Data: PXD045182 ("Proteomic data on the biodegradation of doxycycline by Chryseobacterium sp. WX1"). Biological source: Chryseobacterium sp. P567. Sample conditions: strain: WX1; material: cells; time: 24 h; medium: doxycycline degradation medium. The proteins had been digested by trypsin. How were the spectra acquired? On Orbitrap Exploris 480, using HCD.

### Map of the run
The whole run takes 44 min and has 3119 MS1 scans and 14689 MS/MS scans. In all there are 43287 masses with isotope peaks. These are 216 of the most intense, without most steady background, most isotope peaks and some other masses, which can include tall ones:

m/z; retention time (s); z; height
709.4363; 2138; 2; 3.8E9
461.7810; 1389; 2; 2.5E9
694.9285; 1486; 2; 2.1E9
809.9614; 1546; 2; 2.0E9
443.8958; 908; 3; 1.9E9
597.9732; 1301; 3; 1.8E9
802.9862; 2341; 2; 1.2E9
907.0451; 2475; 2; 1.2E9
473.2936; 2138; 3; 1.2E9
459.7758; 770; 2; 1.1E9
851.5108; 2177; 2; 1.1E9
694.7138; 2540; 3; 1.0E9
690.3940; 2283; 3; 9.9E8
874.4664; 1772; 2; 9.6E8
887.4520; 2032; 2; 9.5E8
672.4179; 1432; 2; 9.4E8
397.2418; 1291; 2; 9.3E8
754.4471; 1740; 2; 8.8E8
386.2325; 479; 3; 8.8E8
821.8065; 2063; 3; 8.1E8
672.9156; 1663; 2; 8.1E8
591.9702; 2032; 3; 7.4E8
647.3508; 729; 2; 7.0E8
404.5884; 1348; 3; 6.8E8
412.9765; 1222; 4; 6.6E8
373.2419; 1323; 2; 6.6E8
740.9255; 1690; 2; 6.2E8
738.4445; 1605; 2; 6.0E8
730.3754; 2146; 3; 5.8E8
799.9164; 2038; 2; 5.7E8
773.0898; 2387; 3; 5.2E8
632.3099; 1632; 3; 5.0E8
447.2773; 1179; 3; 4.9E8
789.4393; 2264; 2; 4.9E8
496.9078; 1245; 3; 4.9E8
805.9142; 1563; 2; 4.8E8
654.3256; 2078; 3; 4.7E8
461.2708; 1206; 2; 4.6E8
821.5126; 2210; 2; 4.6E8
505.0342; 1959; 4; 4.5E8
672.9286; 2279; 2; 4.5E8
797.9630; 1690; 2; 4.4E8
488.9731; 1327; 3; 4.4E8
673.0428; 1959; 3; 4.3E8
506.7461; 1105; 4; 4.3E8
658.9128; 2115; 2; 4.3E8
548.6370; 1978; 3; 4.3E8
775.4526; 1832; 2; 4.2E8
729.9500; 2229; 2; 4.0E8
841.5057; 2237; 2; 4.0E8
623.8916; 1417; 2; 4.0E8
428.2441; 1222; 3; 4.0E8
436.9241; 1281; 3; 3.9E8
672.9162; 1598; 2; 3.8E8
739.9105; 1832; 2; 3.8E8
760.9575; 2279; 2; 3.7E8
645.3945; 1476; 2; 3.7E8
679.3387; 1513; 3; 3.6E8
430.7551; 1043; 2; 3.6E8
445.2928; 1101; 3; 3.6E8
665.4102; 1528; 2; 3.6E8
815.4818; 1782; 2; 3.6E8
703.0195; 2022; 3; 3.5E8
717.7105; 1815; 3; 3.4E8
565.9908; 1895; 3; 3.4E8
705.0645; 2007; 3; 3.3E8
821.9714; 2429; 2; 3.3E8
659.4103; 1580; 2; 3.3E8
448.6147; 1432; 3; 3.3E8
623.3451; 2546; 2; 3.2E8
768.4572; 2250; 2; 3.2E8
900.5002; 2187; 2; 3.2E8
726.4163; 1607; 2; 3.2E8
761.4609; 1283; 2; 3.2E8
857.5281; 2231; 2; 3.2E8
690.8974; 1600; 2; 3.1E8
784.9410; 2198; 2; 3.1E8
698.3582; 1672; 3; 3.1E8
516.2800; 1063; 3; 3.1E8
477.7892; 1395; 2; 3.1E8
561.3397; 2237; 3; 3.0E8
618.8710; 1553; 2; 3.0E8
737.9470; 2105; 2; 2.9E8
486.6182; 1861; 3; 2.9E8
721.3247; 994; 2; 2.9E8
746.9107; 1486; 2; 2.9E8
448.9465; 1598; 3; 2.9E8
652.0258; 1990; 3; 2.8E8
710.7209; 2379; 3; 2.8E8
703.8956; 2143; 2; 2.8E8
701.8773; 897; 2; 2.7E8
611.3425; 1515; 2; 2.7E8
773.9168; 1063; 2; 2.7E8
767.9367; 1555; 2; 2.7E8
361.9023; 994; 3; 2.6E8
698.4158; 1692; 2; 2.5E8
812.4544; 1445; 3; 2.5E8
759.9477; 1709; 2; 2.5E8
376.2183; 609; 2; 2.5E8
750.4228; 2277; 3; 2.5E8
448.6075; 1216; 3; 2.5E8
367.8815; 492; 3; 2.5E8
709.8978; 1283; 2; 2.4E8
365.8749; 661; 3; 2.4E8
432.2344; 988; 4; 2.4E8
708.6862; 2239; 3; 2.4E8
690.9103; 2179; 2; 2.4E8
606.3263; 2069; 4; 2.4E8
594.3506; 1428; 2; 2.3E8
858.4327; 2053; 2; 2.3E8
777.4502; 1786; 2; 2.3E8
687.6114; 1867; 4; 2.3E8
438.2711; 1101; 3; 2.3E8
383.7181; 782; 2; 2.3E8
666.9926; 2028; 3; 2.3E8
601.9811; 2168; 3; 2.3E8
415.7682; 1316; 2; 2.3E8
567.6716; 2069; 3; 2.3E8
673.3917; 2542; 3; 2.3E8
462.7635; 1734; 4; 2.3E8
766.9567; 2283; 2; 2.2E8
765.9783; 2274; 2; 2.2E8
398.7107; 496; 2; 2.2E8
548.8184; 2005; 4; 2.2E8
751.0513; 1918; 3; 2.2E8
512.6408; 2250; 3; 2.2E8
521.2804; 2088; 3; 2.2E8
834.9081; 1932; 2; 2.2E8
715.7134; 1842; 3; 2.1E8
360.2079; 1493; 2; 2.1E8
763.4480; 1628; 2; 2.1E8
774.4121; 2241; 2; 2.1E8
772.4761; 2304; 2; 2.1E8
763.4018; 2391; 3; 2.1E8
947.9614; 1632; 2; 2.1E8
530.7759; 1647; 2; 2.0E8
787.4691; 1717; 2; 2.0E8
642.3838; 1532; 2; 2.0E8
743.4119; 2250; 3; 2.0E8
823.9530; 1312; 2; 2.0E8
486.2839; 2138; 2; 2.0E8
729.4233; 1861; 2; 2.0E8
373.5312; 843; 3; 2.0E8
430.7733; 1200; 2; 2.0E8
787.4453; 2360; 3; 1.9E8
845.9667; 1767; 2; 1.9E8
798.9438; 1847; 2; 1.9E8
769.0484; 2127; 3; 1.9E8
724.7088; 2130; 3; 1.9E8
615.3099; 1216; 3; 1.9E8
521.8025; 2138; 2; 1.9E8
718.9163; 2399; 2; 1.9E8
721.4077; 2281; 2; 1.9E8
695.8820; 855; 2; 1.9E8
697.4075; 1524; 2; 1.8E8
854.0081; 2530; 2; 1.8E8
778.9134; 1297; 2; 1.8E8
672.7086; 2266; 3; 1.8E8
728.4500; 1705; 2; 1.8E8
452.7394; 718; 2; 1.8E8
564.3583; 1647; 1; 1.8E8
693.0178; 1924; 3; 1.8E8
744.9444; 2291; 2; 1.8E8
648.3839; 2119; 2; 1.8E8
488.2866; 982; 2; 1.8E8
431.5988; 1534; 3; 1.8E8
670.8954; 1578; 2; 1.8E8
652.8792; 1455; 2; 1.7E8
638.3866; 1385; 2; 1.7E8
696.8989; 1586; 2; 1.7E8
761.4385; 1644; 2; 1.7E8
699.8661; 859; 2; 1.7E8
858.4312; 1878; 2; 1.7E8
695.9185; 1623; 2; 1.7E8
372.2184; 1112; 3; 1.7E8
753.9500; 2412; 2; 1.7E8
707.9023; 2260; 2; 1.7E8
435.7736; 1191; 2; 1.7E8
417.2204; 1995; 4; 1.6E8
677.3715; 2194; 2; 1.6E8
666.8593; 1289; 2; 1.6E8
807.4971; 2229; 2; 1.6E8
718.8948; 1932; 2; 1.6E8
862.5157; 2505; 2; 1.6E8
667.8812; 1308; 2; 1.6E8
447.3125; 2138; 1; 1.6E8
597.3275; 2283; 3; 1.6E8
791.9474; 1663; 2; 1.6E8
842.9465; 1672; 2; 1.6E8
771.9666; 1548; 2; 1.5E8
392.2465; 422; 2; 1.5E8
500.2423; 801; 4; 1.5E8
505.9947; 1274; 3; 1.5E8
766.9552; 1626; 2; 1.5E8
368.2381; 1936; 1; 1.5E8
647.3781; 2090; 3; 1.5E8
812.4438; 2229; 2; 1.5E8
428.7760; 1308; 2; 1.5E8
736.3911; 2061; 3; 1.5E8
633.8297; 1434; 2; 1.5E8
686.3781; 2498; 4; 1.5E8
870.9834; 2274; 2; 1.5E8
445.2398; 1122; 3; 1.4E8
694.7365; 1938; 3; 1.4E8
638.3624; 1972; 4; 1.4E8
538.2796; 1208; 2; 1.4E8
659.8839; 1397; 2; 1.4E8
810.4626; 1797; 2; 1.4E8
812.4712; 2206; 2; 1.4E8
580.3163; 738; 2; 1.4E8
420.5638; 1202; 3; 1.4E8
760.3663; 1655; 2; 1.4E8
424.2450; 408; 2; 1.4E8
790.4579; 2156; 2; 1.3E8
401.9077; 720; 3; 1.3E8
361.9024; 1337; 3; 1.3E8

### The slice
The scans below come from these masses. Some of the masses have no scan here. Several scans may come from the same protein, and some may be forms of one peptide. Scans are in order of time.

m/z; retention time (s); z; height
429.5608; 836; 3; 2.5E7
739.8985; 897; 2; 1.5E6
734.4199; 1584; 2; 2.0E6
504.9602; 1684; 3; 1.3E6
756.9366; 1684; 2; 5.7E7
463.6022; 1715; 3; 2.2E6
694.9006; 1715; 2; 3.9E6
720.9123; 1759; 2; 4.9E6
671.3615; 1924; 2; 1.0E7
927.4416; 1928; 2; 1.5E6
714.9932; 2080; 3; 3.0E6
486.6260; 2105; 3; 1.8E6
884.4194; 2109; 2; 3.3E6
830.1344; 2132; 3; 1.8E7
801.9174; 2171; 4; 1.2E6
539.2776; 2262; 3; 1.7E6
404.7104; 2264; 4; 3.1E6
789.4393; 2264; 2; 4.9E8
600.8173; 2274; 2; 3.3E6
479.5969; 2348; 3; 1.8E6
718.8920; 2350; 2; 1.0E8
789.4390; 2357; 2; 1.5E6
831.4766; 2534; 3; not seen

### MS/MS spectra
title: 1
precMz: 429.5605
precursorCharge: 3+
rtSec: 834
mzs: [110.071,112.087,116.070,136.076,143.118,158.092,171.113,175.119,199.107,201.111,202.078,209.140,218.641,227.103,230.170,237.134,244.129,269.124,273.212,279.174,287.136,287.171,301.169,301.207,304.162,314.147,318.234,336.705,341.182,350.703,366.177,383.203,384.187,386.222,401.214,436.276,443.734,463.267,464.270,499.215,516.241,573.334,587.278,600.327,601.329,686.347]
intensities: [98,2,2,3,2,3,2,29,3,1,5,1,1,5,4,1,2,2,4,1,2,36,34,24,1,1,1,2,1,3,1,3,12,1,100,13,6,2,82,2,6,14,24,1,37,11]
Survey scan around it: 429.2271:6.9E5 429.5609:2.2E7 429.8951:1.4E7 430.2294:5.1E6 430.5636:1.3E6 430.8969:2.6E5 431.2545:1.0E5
Best match: [TMT6plex]-AYHVADPER
Estimated confidence: 99%
Other candidates: -
From: Glucose-1-phosphate thymidylyltransferase (rfbA, A0A411DR41, Chryseobacterium indologenes)
Annotated peaks: 175.119 [y1], 304.162 [y2], 401.214 [y3], 201.111 [y3 2+], 516.241 [y4], 587.278 [y5], 686.347 [y6], 301.207 [b1], 464.270 [b2], 601.329 [b3], 301.169 [b3 2+], 350.703 [b4 2+], 386.222 [b5 2+], 443.734 [b6 2+], 158.092 [y1-NH3], 287.136 [y2-NH3], 383.203 [y3-H2O], 384.187 [y3-NH3], 499.215 [y4-NH3], 273.212 [a1], 436.276 [a2], 573.334 [a3], 143.118 [int(VA-CO)], 171.113 [int(VA)], 199.107 [int(PE-CO)], 209.140 [int(HV-CO)], 227.103 [int(PE)], 237.134 [int(HV)], 110.071 [immonium H], 112.087 [immonium R-NH3], 136.076 [immonium Y], 230.170 [cleaved tag]

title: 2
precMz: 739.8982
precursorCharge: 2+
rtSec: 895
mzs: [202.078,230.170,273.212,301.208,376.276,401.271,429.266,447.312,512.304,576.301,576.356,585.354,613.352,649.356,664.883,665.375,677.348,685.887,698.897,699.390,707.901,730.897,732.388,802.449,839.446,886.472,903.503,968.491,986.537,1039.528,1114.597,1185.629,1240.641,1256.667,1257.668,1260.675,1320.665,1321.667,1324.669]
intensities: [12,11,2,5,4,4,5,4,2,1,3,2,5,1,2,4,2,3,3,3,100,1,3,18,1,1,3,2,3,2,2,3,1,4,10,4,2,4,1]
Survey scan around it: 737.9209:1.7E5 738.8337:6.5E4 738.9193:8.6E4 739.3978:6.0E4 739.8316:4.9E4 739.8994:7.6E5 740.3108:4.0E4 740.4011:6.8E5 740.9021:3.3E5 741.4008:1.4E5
Best match: [TMT6plex]-AQM[Oxidation]TPEEAK[TMT6plex]
Estimated confidence: 99%
Other candidates: -
From: Aspartate 1-decarboxylase (panD, A0A1Z3W426, Chryseobacterium indologenes)
Annotated peaks: 376.276 [y1], 447.312 [y2], 576.356 [y3], 802.449 [y5], 903.503 [y6], 301.208 [b1], 429.266 [b2], 576.301 [b3], 677.348 [b4], 886.472 [y6-NH3], 986.537 [y7-CH4SO], 1114.597 [y8-CH4SO], 512.304 [b3-CH4SO], 613.352 [b4-CH4SO], 839.446 [b6-CH4SO], 968.491 [b7-CH4SO], 1039.528 [b8-CH4SO], 273.212 [a1], 401.271 [a2], 649.356 [a4], 707.901 [precursor-CH4SO 2+], 730.897 [precursor-H2O 2+], 230.170 [cleaved tag]

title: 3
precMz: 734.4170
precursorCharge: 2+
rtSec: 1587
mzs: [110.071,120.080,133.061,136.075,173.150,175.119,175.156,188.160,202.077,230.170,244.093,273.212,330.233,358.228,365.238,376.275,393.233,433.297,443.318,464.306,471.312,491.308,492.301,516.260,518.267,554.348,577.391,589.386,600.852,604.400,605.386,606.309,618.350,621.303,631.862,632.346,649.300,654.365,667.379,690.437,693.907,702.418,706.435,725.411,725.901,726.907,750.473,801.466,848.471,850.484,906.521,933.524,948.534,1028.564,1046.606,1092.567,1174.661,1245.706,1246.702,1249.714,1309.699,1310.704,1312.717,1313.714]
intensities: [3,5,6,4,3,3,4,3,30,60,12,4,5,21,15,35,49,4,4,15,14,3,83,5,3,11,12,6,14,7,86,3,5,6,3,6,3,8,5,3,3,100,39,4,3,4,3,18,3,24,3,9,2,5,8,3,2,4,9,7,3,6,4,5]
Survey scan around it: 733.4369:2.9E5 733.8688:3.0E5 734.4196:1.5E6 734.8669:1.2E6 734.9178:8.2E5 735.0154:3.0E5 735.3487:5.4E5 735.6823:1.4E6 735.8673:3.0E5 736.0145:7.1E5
Best match: [TMT6plex]-QLM[Oxidation]PVYDK[TMT6plex]
Estimated confidence: 99%
Other candidates: -
From: Glucose-1-phosphate thymidylyltransferase (rfbA, A0A411DR41, Chryseobacterium indologenes)
Annotated peaks: 376.275 [y1], 491.308 [y2], 654.365 [y3], 850.484 [y5], 358.228 [b1], 471.312 [b2], 618.350 [b3], 1092.567 [b7], 933.524 [y6-CH4SO], 1046.606 [y7-CH4SO], 554.348 [b3-CH4SO], 750.473 [b5-CH4SO], 1028.564 [b7-CH4SO], 330.233 [a1], 443.318 [a2], 702.418 [precursor-CH4SO 2+], 725.411 [precursor-H2O 2+], 725.901 [precursor-NH3 2+], 136.075 [immonium Y], 230.170 [cleaved tag]

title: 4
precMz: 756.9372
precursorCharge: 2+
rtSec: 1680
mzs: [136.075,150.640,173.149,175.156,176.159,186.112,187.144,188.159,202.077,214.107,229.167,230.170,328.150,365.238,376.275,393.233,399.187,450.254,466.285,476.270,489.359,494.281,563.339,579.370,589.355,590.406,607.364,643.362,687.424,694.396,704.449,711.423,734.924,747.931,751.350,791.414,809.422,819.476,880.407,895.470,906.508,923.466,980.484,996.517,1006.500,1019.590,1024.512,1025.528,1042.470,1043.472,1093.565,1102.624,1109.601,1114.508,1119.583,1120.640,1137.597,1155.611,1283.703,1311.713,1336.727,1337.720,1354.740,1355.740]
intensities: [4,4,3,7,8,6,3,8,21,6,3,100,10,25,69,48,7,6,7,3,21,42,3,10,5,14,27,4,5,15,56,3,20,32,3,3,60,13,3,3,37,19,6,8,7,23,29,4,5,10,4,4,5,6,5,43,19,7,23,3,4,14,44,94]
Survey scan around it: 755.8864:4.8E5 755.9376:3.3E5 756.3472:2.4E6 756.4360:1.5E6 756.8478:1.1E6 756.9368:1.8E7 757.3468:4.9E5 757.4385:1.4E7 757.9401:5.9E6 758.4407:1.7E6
Best match: [TMT6plex]-YTLSDNTIK[TMT6plex]
Estimated confidence: 99%
Other candidates: -
From: Gliding motility-associated ABC transporter substrate-binding protein GldG (AOB46_05065, A0A0N0IXI3, Chryseobacterium indologenes)
Annotated peaks: 376.275 [y1], 489.359 [y2], 590.406 [y3], 704.449 [y4], 819.476 [y5], 906.508 [y6], 1019.590 [y7], 1120.640 [y8], 393.233 [b1], 494.281 [b2], 607.364 [b3], 694.396 [b4], 809.422 [b5], 923.466 [b6], 1024.512 [b7], 1137.597 [b8], 687.424 [y4-NH3], 1102.624 [y8-H2O], 476.270 [b2-H2O], 589.355 [b3-H2O], 791.414 [b5-H2O], 1006.500 [b7-H2O], 1119.583 [b8-H2O], 365.238 [a1], 466.285 [a2], 579.370 [a3], 895.470 [a6], 996.517 [a7], 1109.601 [a8], 747.931 [precursor-H2O 2+], 136.075 [immonium Y], 230.170 [cleaved tag]

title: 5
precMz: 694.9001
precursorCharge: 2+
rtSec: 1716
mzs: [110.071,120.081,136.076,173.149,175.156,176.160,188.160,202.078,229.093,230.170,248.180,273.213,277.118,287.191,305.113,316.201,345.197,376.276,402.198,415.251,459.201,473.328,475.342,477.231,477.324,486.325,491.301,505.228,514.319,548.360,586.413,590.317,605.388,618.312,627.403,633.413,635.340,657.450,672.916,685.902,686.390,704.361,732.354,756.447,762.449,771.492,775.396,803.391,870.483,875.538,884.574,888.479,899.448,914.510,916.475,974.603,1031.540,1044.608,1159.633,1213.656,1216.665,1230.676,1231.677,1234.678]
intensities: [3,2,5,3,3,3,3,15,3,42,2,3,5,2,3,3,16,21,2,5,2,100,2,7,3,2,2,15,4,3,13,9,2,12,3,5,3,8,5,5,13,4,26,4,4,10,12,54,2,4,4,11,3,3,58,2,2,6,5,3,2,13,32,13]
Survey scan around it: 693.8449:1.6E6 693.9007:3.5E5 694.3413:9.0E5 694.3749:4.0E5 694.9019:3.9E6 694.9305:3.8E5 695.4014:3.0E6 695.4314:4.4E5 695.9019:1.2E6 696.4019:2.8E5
Best match: [TMT6plex]-DC[Carbamidomethyl]LNALPK[TMT6plex]
Estimated confidence: 99%
Other candidates: -
From: Redoxin domain-containing protein (EU348_01380, A0A411DHR8, Chryseobacterium indologenes)
Annotated peaks: 376.276 [y1], 473.328 [y2], 586.413 [y3], 657.450 [y4], 771.492 [y5], 884.574 [y6], 1044.608 [y7], 345.197 [b1], 505.228 [b2], 618.312 [b3], 732.354 [b4], 803.391 [b5], 916.475 [b6], 899.448 [b6-NH3], 477.231 [a2], 590.317 [a3], 704.361 [a4], 775.396 [a5], 888.479 [a6], 685.902 [precursor-H2O 2+], 686.390 [precursor-NH3 2+], 459.201 [int(C[Carbamidomethyl]LNA)], 230.170 [cleaved tag]
Probable second peptide in the scan: [TMT6plex]-GQVLEGTVK[TMT6plex] (2+), giving 415.251 [b2], 475.342 [y2], 514.319 [b3], 627.403 [b4], 633.413 [y4], 756.447 [b5], 875.538 [y6], 914.510 [b7], 974.603 [y7]

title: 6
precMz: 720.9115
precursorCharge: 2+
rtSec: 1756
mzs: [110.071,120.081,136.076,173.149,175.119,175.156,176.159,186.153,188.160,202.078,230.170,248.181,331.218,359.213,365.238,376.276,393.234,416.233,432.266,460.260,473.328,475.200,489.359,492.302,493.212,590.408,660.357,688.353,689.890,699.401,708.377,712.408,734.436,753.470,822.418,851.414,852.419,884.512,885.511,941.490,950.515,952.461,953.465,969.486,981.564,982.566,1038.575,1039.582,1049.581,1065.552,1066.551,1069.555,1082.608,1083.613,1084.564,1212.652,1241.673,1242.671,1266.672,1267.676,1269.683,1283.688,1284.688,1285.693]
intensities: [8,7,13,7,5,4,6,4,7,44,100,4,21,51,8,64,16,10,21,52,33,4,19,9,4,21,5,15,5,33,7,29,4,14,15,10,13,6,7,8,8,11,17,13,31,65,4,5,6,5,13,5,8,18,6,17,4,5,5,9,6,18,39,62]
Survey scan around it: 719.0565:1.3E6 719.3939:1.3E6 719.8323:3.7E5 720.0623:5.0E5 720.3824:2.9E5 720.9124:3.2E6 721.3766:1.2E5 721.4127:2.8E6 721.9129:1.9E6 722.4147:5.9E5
Best match: [TMT6plex]-ETPMYTIK[TMT6plex]
Estimated confidence: 95%
Other candidates: -
From: Uncharacterized protein (EU348_11310, A0A411DN69, Chryseobacterium indologenes)
Annotated peaks: 376.276 [y1], 489.359 [y2], 590.408 [y3], 753.470 [y4], 884.512 [y5], 981.564 [y6], 1082.608 [y7], 359.213 [b1], 460.260 [b2], 688.353 [b4], 851.414 [b5], 952.461 [b6], 1065.552 [b7], 331.218 [a1], 432.266 [a2], 660.357 [a4], 493.212 [int(TPMY)], 136.076 [immonium Y], 230.170 [cleaved tag]

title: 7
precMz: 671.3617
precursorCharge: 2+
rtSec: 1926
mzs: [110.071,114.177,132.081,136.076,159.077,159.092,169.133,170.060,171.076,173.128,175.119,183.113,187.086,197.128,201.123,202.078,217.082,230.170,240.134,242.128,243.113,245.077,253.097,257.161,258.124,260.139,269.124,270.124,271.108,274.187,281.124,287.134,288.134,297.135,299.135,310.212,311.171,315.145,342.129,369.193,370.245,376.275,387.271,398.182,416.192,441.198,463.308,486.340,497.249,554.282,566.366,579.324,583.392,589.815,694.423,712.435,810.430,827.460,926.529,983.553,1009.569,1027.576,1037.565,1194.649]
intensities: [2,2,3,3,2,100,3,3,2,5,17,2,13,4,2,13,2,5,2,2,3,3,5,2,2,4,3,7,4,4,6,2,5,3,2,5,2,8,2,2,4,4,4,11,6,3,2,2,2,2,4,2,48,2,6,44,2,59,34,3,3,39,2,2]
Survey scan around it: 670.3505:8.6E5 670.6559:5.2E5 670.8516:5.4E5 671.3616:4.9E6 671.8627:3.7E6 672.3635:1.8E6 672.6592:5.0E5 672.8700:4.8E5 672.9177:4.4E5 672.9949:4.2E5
Best match: GAWTVDEPVLVR
Estimated confidence: 99%
Other candidates: -
From: a variant or close relative of 3,4-dihydroxy-2-butanone 4-phosphate synthase (ribB, A0A411DK72, Chryseobacterium indologenes)
Annotated peaks: 175.119 [y1], 274.187 [y2], 387.271 [y3], 486.340 [y4], 583.392 [y5], 712.435 [y6], 827.460 [y7], 926.529 [y8], 1027.576 [y9], 315.145 [b3], 416.192 [b4], 257.161 [y2-NH3], 370.245 [y3-NH3], 566.366 [y5-NH3], 694.423 [y6-H2O], 810.430 [y7-NH3], 1009.569 [y9-H2O], 297.135 [b3-H2O], 398.182 [b4-H2O], 497.249 [b5-H2O], 169.133 [int(PV-CO)], 173.128 [int(TV-CO)], 183.113 [int(TV-H2O)], 197.128 [int(PV)], 201.123 [int(TV)], 217.082 [int(DE-CO)], 245.077 [int(DE)], 258.124 [int(AW)], 260.139 [int(WT-CO)], 270.124 [int(WT-H2O)], 288.134 [int(WT)], 310.212 [int(PVL)], 342.129 [int(DEP)], 441.198 [int(VDEP)], 159.092 [immonium W]

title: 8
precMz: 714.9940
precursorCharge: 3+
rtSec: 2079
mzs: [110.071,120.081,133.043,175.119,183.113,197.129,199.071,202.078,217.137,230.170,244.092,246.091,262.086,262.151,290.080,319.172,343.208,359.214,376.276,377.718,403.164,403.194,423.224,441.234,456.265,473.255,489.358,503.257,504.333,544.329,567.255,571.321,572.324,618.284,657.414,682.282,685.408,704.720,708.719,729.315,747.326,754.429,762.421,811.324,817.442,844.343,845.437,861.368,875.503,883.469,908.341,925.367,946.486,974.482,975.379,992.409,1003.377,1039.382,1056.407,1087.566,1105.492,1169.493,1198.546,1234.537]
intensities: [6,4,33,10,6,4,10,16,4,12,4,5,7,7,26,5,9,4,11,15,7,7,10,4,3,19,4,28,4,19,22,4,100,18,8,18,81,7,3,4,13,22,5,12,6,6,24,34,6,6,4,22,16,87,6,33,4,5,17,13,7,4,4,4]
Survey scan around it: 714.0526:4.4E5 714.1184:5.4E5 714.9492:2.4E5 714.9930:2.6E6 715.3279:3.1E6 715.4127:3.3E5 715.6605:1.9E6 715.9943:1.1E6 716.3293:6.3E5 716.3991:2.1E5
Best match: [TMT6plex]-EGGVIC[Carbamidomethyl]EIMNEDGTM[Oxidation]SR
Estimated confidence: 99%
Other candidates: -
From: 3,4-dihydroxy-2-butanone 4-phosphate synthase (ribB, A0A411DK72, Chryseobacterium indologenes)
Annotated peaks: 175.119 [y1], 262.151 [y2], 567.255 [y5], 682.282 [y6], 811.324 [y7], 925.367 [y8], 1056.407 [y9], 1169.493 [y10], 359.214 [b1], 473.255 [b3], 572.324 [b4], 685.408 [b5], 845.437 [b6], 974.482 [b7], 1087.566 [b8], 503.257 [y5-CH4SO], 618.284 [y6-CH4SO], 747.326 [y7-CH4SO], 861.368 [y8-CH4SO], 908.341 [y8-NH3], 992.409 [y9-CH4SO], 1039.382 [y9-NH3], 1105.492 [y10-CH4SO], 1234.537 [y11-CH4SO], 544.329 [a4], 657.414 [a5], 817.442 [a6], 946.486 [a7], 244.092 [int(NE)], 246.091 [int(MN)], 262.086 [int(C[Carbamidomethyl]E-CO)], 290.080 [int(C[Carbamidomethyl]E)], 403.164 [int(IC[Carbamidomethyl]E)], 133.043 [immonium C(cam)], 230.170 [cleaved tag]

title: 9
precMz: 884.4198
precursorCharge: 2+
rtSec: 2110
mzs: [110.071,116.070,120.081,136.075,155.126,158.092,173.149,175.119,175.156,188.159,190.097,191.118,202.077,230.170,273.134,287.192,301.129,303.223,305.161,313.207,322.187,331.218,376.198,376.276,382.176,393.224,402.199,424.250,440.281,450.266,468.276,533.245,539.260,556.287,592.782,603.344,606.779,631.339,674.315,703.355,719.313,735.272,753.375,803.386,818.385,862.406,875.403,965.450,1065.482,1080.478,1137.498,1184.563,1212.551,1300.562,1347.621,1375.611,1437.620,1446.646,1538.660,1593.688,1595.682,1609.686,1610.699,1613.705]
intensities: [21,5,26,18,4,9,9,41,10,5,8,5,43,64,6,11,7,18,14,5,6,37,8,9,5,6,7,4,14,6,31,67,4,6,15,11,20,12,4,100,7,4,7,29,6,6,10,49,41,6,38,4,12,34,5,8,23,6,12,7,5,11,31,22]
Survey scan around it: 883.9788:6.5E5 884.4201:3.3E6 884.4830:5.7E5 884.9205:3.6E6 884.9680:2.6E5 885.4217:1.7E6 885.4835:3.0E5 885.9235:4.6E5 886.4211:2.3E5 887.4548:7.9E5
Best match: [TMT6plex]-THYGDFDFYAFR
Estimated confidence: 99%
Other candidates: -
From: 3,4-dihydroxy-2-butanone 4-phosphate synthase (ribB, A0A411DK72, Chryseobacterium indologenes)
Annotated peaks: 175.119 [y1], 322.187 [y2], 393.224 [y3], 556.287 [y4], 703.355 [y5], 818.385 [y6], 965.450 [y7], 1080.478 [y8], 1137.498 [y9], 1300.562 [y10], 1437.620 [y11], 719.313 [y11 2+], 331.218 [b1], 468.276 [b2], 631.339 [b3], 803.386 [b5], 1065.482 [b7], 533.245 [b7 2+], 1212.551 [b8], 606.779 [b8 2+], 1375.611 [b9], 1446.646 [b10], 158.092 [y1-NH3], 305.161 [y2-NH3], 376.198 [y3-NH3], 539.260 [y4-NH3], 450.266 [b2-H2O], 303.223 [a1], 440.281 [a2], 603.344 [a3], 1184.563 [a8], 1347.621 [a9], 273.134 [int(HY-CO)], 301.129 [int(HY)], 382.176 [int(FYA)], 110.071 [immonium H], 120.081 [immonium F], 136.075 [immonium Y], 230.170 [cleaved tag]

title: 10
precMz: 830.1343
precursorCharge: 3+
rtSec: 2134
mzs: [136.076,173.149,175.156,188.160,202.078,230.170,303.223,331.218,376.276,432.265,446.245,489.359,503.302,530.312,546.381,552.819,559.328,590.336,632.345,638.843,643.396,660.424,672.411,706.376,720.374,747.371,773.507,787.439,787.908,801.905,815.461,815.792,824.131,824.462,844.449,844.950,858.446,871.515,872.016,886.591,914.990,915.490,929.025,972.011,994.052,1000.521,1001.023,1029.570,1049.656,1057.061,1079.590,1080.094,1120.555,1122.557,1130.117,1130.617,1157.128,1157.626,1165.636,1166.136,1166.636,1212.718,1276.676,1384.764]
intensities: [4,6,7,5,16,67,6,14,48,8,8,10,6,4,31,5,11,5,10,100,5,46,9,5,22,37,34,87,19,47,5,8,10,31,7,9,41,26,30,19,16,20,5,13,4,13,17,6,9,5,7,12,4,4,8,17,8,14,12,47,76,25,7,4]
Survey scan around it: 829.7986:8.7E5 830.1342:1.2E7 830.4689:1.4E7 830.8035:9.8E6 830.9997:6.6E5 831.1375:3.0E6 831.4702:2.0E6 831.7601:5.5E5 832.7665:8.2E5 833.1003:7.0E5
Best match: [TMT6plex]-TTAEDK[TMT6plex]GDYYLLNGIK[TMT6plex]
Estimated confidence: 99%
Other candidates: -
From: Cyclohex-1-ene-1-carbonyl-CoA dehydrogenase (EU348_08455, A0A411DLF9, Chryseobacterium indologenes)
Annotated peaks: 376.276 [y1], 489.359 [y2], 546.381 [y3], 660.424 [y4], 773.507 [y5], 886.591 [y6], 1049.656 [y7], 1212.718 [y8], 1384.764 [y10], 871.515 [y11 2+], 929.025 [y12 2+], 1079.590 [y15 2+], 331.218 [b1], 432.265 [b2], 503.302 [b3], 632.345 [b4], 747.371 [b5], 552.819 [b6 2+], 1276.676 [b8], 638.843 [b8 2+], 720.374 [b9 2+], 801.905 [b10 2+], 858.446 [b11 2+], 914.990 [b12 2+], 972.011 [b13 2+], 1000.521 [b14 2+], 1057.061 [b15 2+], 643.396 [y4-NH3], 303.223 [a1], 824.131 [precursor-H2O 3+], 824.462 [precursor-NH3 3+], 530.312 [int(DK[TMT6plex]G)], 136.076 [immonium Y], 230.170 [cleaved tag], 872.016 [y11 2+ M+1], 915.490 [b12 2+ M+1], 1001.023 [b14 2+ M+1], 1080.094 [y15 2+ M+1]

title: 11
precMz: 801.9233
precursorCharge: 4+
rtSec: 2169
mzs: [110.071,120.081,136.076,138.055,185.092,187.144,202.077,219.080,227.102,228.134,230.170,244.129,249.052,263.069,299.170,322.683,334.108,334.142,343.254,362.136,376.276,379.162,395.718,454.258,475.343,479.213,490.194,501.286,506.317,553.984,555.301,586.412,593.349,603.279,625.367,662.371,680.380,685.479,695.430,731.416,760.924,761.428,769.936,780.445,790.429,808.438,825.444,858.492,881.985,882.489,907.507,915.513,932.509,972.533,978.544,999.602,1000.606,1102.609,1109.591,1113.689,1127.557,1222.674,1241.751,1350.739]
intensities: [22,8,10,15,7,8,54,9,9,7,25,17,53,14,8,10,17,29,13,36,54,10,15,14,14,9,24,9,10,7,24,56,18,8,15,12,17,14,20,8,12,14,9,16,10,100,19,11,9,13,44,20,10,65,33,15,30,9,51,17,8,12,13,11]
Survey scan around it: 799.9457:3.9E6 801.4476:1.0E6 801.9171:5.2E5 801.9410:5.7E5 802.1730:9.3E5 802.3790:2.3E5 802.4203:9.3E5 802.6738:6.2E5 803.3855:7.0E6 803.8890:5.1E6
Best match: [TMT6plex]-LYSSQVAM[Oxidation]DTTIEAVQIHGGYGYVK[TMT6plex]
Estimated confidence: 99%
Other candidates: -
From: Cyclohex-1-ene-1-carbonyl-CoA dehydrogenase (EU348_08455, A0A411DLF9, Chryseobacterium indologenes)
Annotated peaks: 376.276 [y1], 475.343 [y2], 695.430 [y4], 858.492 [y5], 915.513 [y6], 972.533 [y7], 1109.591 [y8], 555.301 [y8 2+], 1222.674 [y9], 1350.739 [y10], 760.924 [y12 2+], 825.444 [y13 2+], 881.985 [y14 2+], 932.509 [y15 2+], 343.254 [b1], 506.317 [b2], 593.349 [b3], 680.380 [b4], 808.438 [b5], 907.507 [b6], 978.544 [b7], 662.371 [b4-H2O], 790.429 [b5-H2O], 780.445 [a5], 219.080 [int(AM[Oxidation])], 228.134 [int(QV)], 263.069 [int(M[Oxidation]D)], 299.170 [int(QVA)], 334.108 [int(AM[Oxidation]D)], 110.071 [immonium H], 136.076 [immonium Y], 230.170 [cleaved tag], 761.428 [y12 2+ M+1], 882.489 [y14 2+ M+1]

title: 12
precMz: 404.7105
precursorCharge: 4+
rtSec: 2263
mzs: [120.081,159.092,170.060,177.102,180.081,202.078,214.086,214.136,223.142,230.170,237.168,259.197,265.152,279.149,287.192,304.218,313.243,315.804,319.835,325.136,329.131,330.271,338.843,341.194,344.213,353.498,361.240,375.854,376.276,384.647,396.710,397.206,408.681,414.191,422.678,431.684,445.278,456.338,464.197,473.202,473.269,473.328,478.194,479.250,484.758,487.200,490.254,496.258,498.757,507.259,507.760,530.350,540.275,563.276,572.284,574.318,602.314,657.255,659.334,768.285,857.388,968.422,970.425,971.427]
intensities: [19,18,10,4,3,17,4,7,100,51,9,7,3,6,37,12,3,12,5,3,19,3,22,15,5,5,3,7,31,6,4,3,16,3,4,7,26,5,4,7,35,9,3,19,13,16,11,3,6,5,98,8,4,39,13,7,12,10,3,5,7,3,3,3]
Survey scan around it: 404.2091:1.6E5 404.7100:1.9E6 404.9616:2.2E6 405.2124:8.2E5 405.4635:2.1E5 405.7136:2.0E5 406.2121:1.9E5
Best match: [TMT6plex]-GWEGFEIGPK[TMT6plex] with a calcium ion in place of two protons (+37.947 Da); the site is not settled
Estimated confidence: 90%
Other candidates: -
From: Cyclohex-1-ene-1-carbonyl-CoA dehydrogenase (EU348_08455, A0A411DLF9, Chryseobacterium indologenes)
Annotated peaks: 376.276 [y1], 473.328 [y2], 237.168 [y2 2+], 530.350 [y3], 479.250 [y6 2+], 507.760 [y7 2+], 572.284 [y8 2+], 287.192 [b1], 473.269 [b2], 602.314 [b3], 659.334 [b4], 396.710 [y5-H2O 2+], 397.206 [y5-NH3 2+], 498.757 [y7-H2O 2+], 563.276 [y8-H2O 2+], 259.197 [a1], 445.278 [a2], 574.318 [a3], 120.081 [immonium F], 159.092 [immonium W], 230.170 [cleaved tag]

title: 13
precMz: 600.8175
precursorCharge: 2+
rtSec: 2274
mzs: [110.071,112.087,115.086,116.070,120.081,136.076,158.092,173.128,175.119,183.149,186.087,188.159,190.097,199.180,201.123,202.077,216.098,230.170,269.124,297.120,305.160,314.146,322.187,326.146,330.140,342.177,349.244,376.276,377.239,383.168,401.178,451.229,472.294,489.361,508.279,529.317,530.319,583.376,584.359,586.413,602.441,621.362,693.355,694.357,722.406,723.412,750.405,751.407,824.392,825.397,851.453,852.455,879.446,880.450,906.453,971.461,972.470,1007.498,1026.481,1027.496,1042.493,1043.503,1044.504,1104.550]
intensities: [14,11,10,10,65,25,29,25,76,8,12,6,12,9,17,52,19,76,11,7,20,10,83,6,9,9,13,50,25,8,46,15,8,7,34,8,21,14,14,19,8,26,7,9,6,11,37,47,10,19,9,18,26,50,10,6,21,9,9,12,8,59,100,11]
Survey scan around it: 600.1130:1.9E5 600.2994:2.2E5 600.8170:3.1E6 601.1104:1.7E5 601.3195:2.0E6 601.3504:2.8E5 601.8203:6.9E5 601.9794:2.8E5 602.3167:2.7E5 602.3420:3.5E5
Best match: [TMT6plex]-FMLEEFR
Estimated confidence: 80%
Other candidates: -
From: Gliding motility-associated ABC transporter substrate-binding protein GldG (AOB46_05065, A0A0N0IXI3, Chryseobacterium indologenes), if the peptide is right
Annotated peaks: 175.119 [y1], 322.187 [y2], 451.229 [y3], 693.355 [y5], 824.392 [y6], 377.239 [b1], 508.279 [b2], 621.362 [b3], 750.405 [b4], 879.446 [b5], 158.092 [y1-NH3], 305.160 [y2-NH3], 349.244 [a1], 722.406 [a4], 851.453 [a5], 112.087 [immonium R-NH3], 120.081 [immonium F], 230.170 [cleaved tag]

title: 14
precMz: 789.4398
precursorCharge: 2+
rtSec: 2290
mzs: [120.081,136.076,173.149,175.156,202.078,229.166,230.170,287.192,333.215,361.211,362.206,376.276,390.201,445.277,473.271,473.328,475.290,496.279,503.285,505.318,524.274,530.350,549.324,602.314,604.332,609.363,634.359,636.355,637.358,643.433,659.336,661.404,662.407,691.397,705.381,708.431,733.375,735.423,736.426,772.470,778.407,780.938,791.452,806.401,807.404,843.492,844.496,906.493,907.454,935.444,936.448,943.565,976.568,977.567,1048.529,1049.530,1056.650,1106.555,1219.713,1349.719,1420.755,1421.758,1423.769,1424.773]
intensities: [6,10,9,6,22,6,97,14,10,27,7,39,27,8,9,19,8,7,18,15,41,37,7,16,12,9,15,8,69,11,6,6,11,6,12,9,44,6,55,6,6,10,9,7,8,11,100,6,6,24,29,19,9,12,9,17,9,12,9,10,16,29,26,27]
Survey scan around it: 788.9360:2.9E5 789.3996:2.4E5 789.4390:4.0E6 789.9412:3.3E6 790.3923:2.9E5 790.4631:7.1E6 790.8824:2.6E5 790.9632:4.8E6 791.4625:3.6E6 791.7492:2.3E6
Compared with scan 12, the neutral mass is about 37.95 Da lighter. The peaks in common include that scan's b1, b2, b3, b4, y1, y2 and y3.
Best match: [TMT6plex]-GWEGFEIGPK[TMT6plex]
Estimated confidence: 99%
Other candidates: -
From: Cyclohex-1-ene-1-carbonyl-CoA dehydrogenase (EU348_08455, A0A411DLF9, Chryseobacterium indologenes)
Annotated peaks: 376.276 [y1], 473.328 [y2], 530.350 [y3], 643.433 [y4], 772.470 [y5], 976.568 [y7], 287.192 [b1], 473.271 [b2], 602.314 [b3], 659.336 [b4], 806.401 [b5], 935.444 [b6], 1048.529 [b7], 445.277 [a2], 778.407 [a5], 907.454 [a6], 120.081 [immonium F], 230.170 [cleaved tag], 936.448 [b6 M+1]

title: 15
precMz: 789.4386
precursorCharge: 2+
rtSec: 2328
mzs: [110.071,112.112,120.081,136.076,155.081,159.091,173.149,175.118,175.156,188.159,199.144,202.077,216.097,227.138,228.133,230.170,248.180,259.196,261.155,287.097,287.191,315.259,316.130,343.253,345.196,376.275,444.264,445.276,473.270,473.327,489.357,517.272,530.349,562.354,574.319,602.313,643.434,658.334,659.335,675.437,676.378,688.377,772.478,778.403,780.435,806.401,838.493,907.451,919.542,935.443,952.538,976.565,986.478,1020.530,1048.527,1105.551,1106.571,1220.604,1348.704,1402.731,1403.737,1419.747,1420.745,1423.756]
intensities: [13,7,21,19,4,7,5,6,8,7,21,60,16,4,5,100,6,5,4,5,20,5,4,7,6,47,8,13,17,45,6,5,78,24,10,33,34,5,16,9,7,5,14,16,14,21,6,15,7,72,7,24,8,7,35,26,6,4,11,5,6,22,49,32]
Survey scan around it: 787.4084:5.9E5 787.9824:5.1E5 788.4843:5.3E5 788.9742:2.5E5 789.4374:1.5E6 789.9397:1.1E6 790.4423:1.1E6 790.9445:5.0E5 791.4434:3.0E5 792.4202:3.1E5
The same precursor as scan 14. Recurring here: scan 14's b6, b7, y1, y2, y3, y4, y5 and y7.
Best match: [TMT6plex]-GWEGFEIGPK[TMT6plex]
Estimated confidence: 99%
Other candidates: -
From: Cyclohex-1-ene-1-carbonyl-CoA dehydrogenase (EU348_08455, A0A411DLF9, Chryseobacterium indologenes)
Annotated peaks: 376.275 [y1], 473.327 [y2], 530.349 [y3], 643.434 [y4], 772.478 [y5], 919.542 [y6], 976.565 [y7], 287.191 [b1], 473.270 [b2], 602.313 [b3], 659.335 [b4], 806.401 [b5], 935.443 [b6], 1048.527 [b7], 1105.551 [b8], 259.196 [a1], 445.276 [a2], 574.319 [a3], 778.403 [a5], 907.451 [a6], 1020.530 [a7], 780.435 [precursor-H2O 2+], 155.081 [int(GP)], 316.130 [int(WE)], 120.081 [immonium F], 159.091 [immonium W], 230.170 [cleaved tag]

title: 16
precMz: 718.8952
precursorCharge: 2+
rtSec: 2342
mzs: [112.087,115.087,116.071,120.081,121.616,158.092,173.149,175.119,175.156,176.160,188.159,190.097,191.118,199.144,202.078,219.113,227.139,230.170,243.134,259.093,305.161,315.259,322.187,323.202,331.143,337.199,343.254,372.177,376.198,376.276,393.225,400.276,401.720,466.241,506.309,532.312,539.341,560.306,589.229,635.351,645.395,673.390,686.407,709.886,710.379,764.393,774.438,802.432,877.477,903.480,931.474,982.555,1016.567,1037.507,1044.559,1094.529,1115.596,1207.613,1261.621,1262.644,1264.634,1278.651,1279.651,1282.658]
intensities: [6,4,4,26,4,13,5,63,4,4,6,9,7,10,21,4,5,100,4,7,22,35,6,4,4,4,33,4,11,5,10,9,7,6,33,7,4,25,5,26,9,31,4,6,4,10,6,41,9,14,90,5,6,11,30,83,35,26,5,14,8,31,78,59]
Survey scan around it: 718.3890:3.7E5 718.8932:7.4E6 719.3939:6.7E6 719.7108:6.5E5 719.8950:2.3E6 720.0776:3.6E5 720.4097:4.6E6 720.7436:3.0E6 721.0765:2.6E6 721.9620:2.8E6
Best match: [TMT6plex]-IGC[Carbamidomethyl]IEEIAFR
Estimated confidence: 99%
Other candidates: -
From: Glucose-1-phosphate thymidylyltransferase (rfbA, A0A411DR41, Chryseobacterium indologenes)
Annotated peaks: 175.119 [y1], 322.187 [y2], 393.225 [y3], 506.309 [y4], 635.351 [y5], 764.393 [y6], 877.477 [y7], 1037.507 [y8], 1094.529 [y9], 343.254 [b1], 400.276 [b2], 560.306 [b3], 673.390 [b4], 802.432 [b5], 931.474 [b6], 1044.559 [b7], 1115.596 [b8], 158.092 [y1-NH3], 305.161 [y2-NH3], 376.198 [y3-NH3], 315.259 [a1], 532.312 [a3], 645.395 [a4], 774.438 [a5], 903.480 [a6], 1016.567 [a7], 709.886 [precursor-H2O 2+], 710.379 [precursor-NH3 2+], 191.118 [int(AF-CO)], 219.113 [int(AF)], 243.134 [int(IE)], 259.093 [int(EE)], 331.143 [int(GC[Carbamidomethyl]I)], 372.177 [int(IEE)], 112.087 [immonium R-NH3], 120.081 [immonium F], 230.170 [cleaved tag]

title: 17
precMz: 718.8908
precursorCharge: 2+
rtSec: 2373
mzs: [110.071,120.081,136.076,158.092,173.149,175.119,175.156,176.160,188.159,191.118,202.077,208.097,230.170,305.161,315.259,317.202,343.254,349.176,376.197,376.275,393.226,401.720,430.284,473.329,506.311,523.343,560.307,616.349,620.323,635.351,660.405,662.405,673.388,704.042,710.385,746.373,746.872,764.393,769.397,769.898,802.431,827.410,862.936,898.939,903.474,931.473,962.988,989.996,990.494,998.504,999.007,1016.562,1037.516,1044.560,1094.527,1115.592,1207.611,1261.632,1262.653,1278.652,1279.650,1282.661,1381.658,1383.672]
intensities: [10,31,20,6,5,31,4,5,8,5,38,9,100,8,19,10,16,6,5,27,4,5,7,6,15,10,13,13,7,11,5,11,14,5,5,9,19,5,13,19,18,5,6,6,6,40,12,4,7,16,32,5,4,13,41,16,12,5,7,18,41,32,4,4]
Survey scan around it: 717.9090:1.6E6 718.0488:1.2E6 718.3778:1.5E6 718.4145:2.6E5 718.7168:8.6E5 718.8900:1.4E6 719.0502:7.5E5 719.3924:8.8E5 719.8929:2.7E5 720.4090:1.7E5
The same precursor as scan 16. Recurring here: that scan's b8, y1, y3, y4, y5, y6, y8 and y9.
Best match: [TMT6plex]-IGC[Carbamidomethyl]IEEIAFR
Estimated confidence: 99%
Other candidates: -
From: Glucose-1-phosphate thymidylyltransferase (rfbA, A0A411DR41, Chryseobacterium indologenes)
Annotated peaks: 175.119 [y1], 393.226 [y3], 506.311 [y4], 635.351 [y5], 764.393 [y6], 1037.516 [y8], 1094.527 [y9], 343.254 [b1], 560.307 [b3], 673.388 [b4], 802.431 [b5], 931.473 [b6], 1044.560 [b7], 1115.592 [b8], 1262.653 [b9], 158.092 [y1-NH3], 305.161 [y2-NH3], 376.197 [y3-NH3], 315.259 [a1], 903.474 [a6], 1016.562 [a7], 120.081 [immonium F], 230.170 [cleaved tag]

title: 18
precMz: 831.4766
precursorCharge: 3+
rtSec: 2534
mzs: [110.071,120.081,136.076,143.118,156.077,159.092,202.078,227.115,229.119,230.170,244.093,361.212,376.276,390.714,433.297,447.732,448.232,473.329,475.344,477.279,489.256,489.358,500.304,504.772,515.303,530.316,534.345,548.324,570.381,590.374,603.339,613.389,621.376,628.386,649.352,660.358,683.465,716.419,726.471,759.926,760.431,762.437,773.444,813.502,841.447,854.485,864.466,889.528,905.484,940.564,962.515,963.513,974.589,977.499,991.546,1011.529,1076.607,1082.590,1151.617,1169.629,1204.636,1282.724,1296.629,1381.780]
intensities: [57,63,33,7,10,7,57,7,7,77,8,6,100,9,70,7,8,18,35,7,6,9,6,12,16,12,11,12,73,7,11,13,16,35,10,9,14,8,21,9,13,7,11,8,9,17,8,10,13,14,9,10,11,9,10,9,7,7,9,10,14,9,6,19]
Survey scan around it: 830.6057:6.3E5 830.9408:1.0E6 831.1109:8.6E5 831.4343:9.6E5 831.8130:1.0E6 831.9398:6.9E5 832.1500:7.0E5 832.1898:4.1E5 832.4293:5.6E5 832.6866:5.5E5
Best match: [TMT6plex]-GLDIPEVESIVHYQLPPK[TMT6plex]
Estimated confidence: 99%
Other candidates: -
From: DEAD/DEAH box helicase (EU348_08635, A0A411DLK8, Chryseobacterium indologenes)
Annotated peaks: 376.276 [y1], 473.329 [y2], 570.381 [y3], 683.465 [y4], 974.589 [y6], 515.303 [b3], 628.386 [b4], 854.485 [b6], 1082.590 [b8], 1169.629 [b9], 1381.780 [b11], 759.926 [b12 2+], 841.447 [b13 2+], 905.484 [b14 2+], 1151.617 [b9-H2O], 110.071 [immonium H], 136.076 [immonium Y], 230.170 [cleaved tag], 760.431 [b12 2+ M+1]

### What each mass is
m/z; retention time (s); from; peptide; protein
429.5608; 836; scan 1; [TMT6plex]-AYHVADPER; rfbA
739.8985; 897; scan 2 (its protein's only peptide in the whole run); [TMT6plex]-AQM[Oxidation]TPEEAK[TMT6plex]; panD (rests on one peptide)
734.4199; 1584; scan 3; [TMT6plex]-QLM[Oxidation]PVYDK[TMT6plex]; rfbA
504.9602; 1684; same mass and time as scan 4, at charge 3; [TMT6plex]-YTLSDNTIK[TMT6plex]; Gliding motility-associated ABC transporter substrate-binding protein GldG (A0A0N0IXI3)
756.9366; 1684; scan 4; [TMT6plex]-YTLSDNTIK[TMT6plex]; Gliding motility-associated ABC transporter substrate-binding protein GldG (A0A0N0IXI3)
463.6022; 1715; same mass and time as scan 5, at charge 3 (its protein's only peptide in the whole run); [TMT6plex]-DC[Carbamidomethyl]LNALPK[TMT6plex]; Redoxin domain-containing protein (A0A411DHR8) (rests on one peptide)
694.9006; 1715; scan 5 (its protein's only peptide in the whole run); [TMT6plex]-DC[Carbamidomethyl]LNALPK[TMT6plex]; Redoxin domain-containing protein (A0A411DHR8) (rests on one peptide)
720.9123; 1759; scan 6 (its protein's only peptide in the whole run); [TMT6plex]-ETPMYTIK[TMT6plex]; Uncharacterized protein (A0A411DN69) (rests on one peptide)
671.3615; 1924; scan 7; GAWTVDEPVLVR; a variant or close relative of ribB
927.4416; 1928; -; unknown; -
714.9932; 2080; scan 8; [TMT6plex]-EGGVIC[Carbamidomethyl]EIMNEDGTM[Oxidation]SR; ribB
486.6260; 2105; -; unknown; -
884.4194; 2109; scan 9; [TMT6plex]-THYGDFDFYAFR; ribB
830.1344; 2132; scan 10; [TMT6plex]-TTAEDK[TMT6plex]GDYYLLNGIK[TMT6plex]; Cyclohex-1-ene-1-carbonyl-CoA dehydrogenase (A0A411DLF9)
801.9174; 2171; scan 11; [TMT6plex]-LYSSQVAM[Oxidation]DTTIEAVQIHGGYGYVK[TMT6plex]; Cyclohex-1-ene-1-carbonyl-CoA dehydrogenase (A0A411DLF9)
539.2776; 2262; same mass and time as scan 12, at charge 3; [TMT6plex]-GWEGFEIGPK[TMT6plex] + a calcium ion in place of two protons (+37.947 Da) (site open); Cyclohex-1-ene-1-carbonyl-CoA dehydrogenase (A0A411DLF9)
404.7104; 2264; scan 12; [TMT6plex]-GWEGFEIGPK[TMT6plex] plus a calcium ion in place of two protons (+37.947 Da), site not determined; Cyclohex-1-ene-1-carbonyl-CoA dehydrogenase (A0A411DLF9)
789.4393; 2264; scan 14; [TMT6plex]-GWEGFEIGPK[TMT6plex]; Cyclohex-1-ene-1-carbonyl-CoA dehydrogenase (A0A411DLF9)
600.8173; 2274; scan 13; [TMT6plex]-FMLEEFR (uncertain); Gliding motility-associated ABC transporter substrate-binding protein GldG (A0A0N0IXI3), if the peptide is right
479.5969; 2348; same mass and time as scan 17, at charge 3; [TMT6plex]-IGC[Carbamidomethyl]IEEIAFR; rfbA
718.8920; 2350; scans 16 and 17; [TMT6plex]-IGC[Carbamidomethyl]IEEIAFR; rfbA
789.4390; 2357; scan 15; [TMT6plex]-GWEGFEIGPK[TMT6plex]; Cyclohex-1-ene-1-carbonyl-CoA dehydrogenase (A0A411DLF9)
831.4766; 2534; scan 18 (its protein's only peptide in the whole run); [TMT6plex]-GLDIPEVESIVHYQLPPK[TMT6plex]; DEAD/DEAH box helicase (A0A411DLK8) (rests on one peptide)

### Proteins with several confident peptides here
- Scans 1, 3, 16 and 17: 3 peptides of Glucose-1-phosphate thymidylyltransferase (rfbA, A0A411DR41, Chryseobacterium indologenes). These scans cover residues 24-31, 133-141 and 247-256 of its 287 residues.
- Scans 7, 8 and 9: 3 peptides of 3,4-dihydroxy-2-butanone 4-phosphate synthase (ribB, A0A411DK72, Chryseobacterium indologenes) or of its close relatives.
- Scans 10, 11, 12, 14 and 15: 3 peptides of Cyclohex-1-ene-1-carbonyl-CoA dehydrogenase (EU348_08455, A0A411DLF9, Chryseobacterium indologenes). These scans cover residues 139-154, 189-198 and 321-345 of its 379 residues.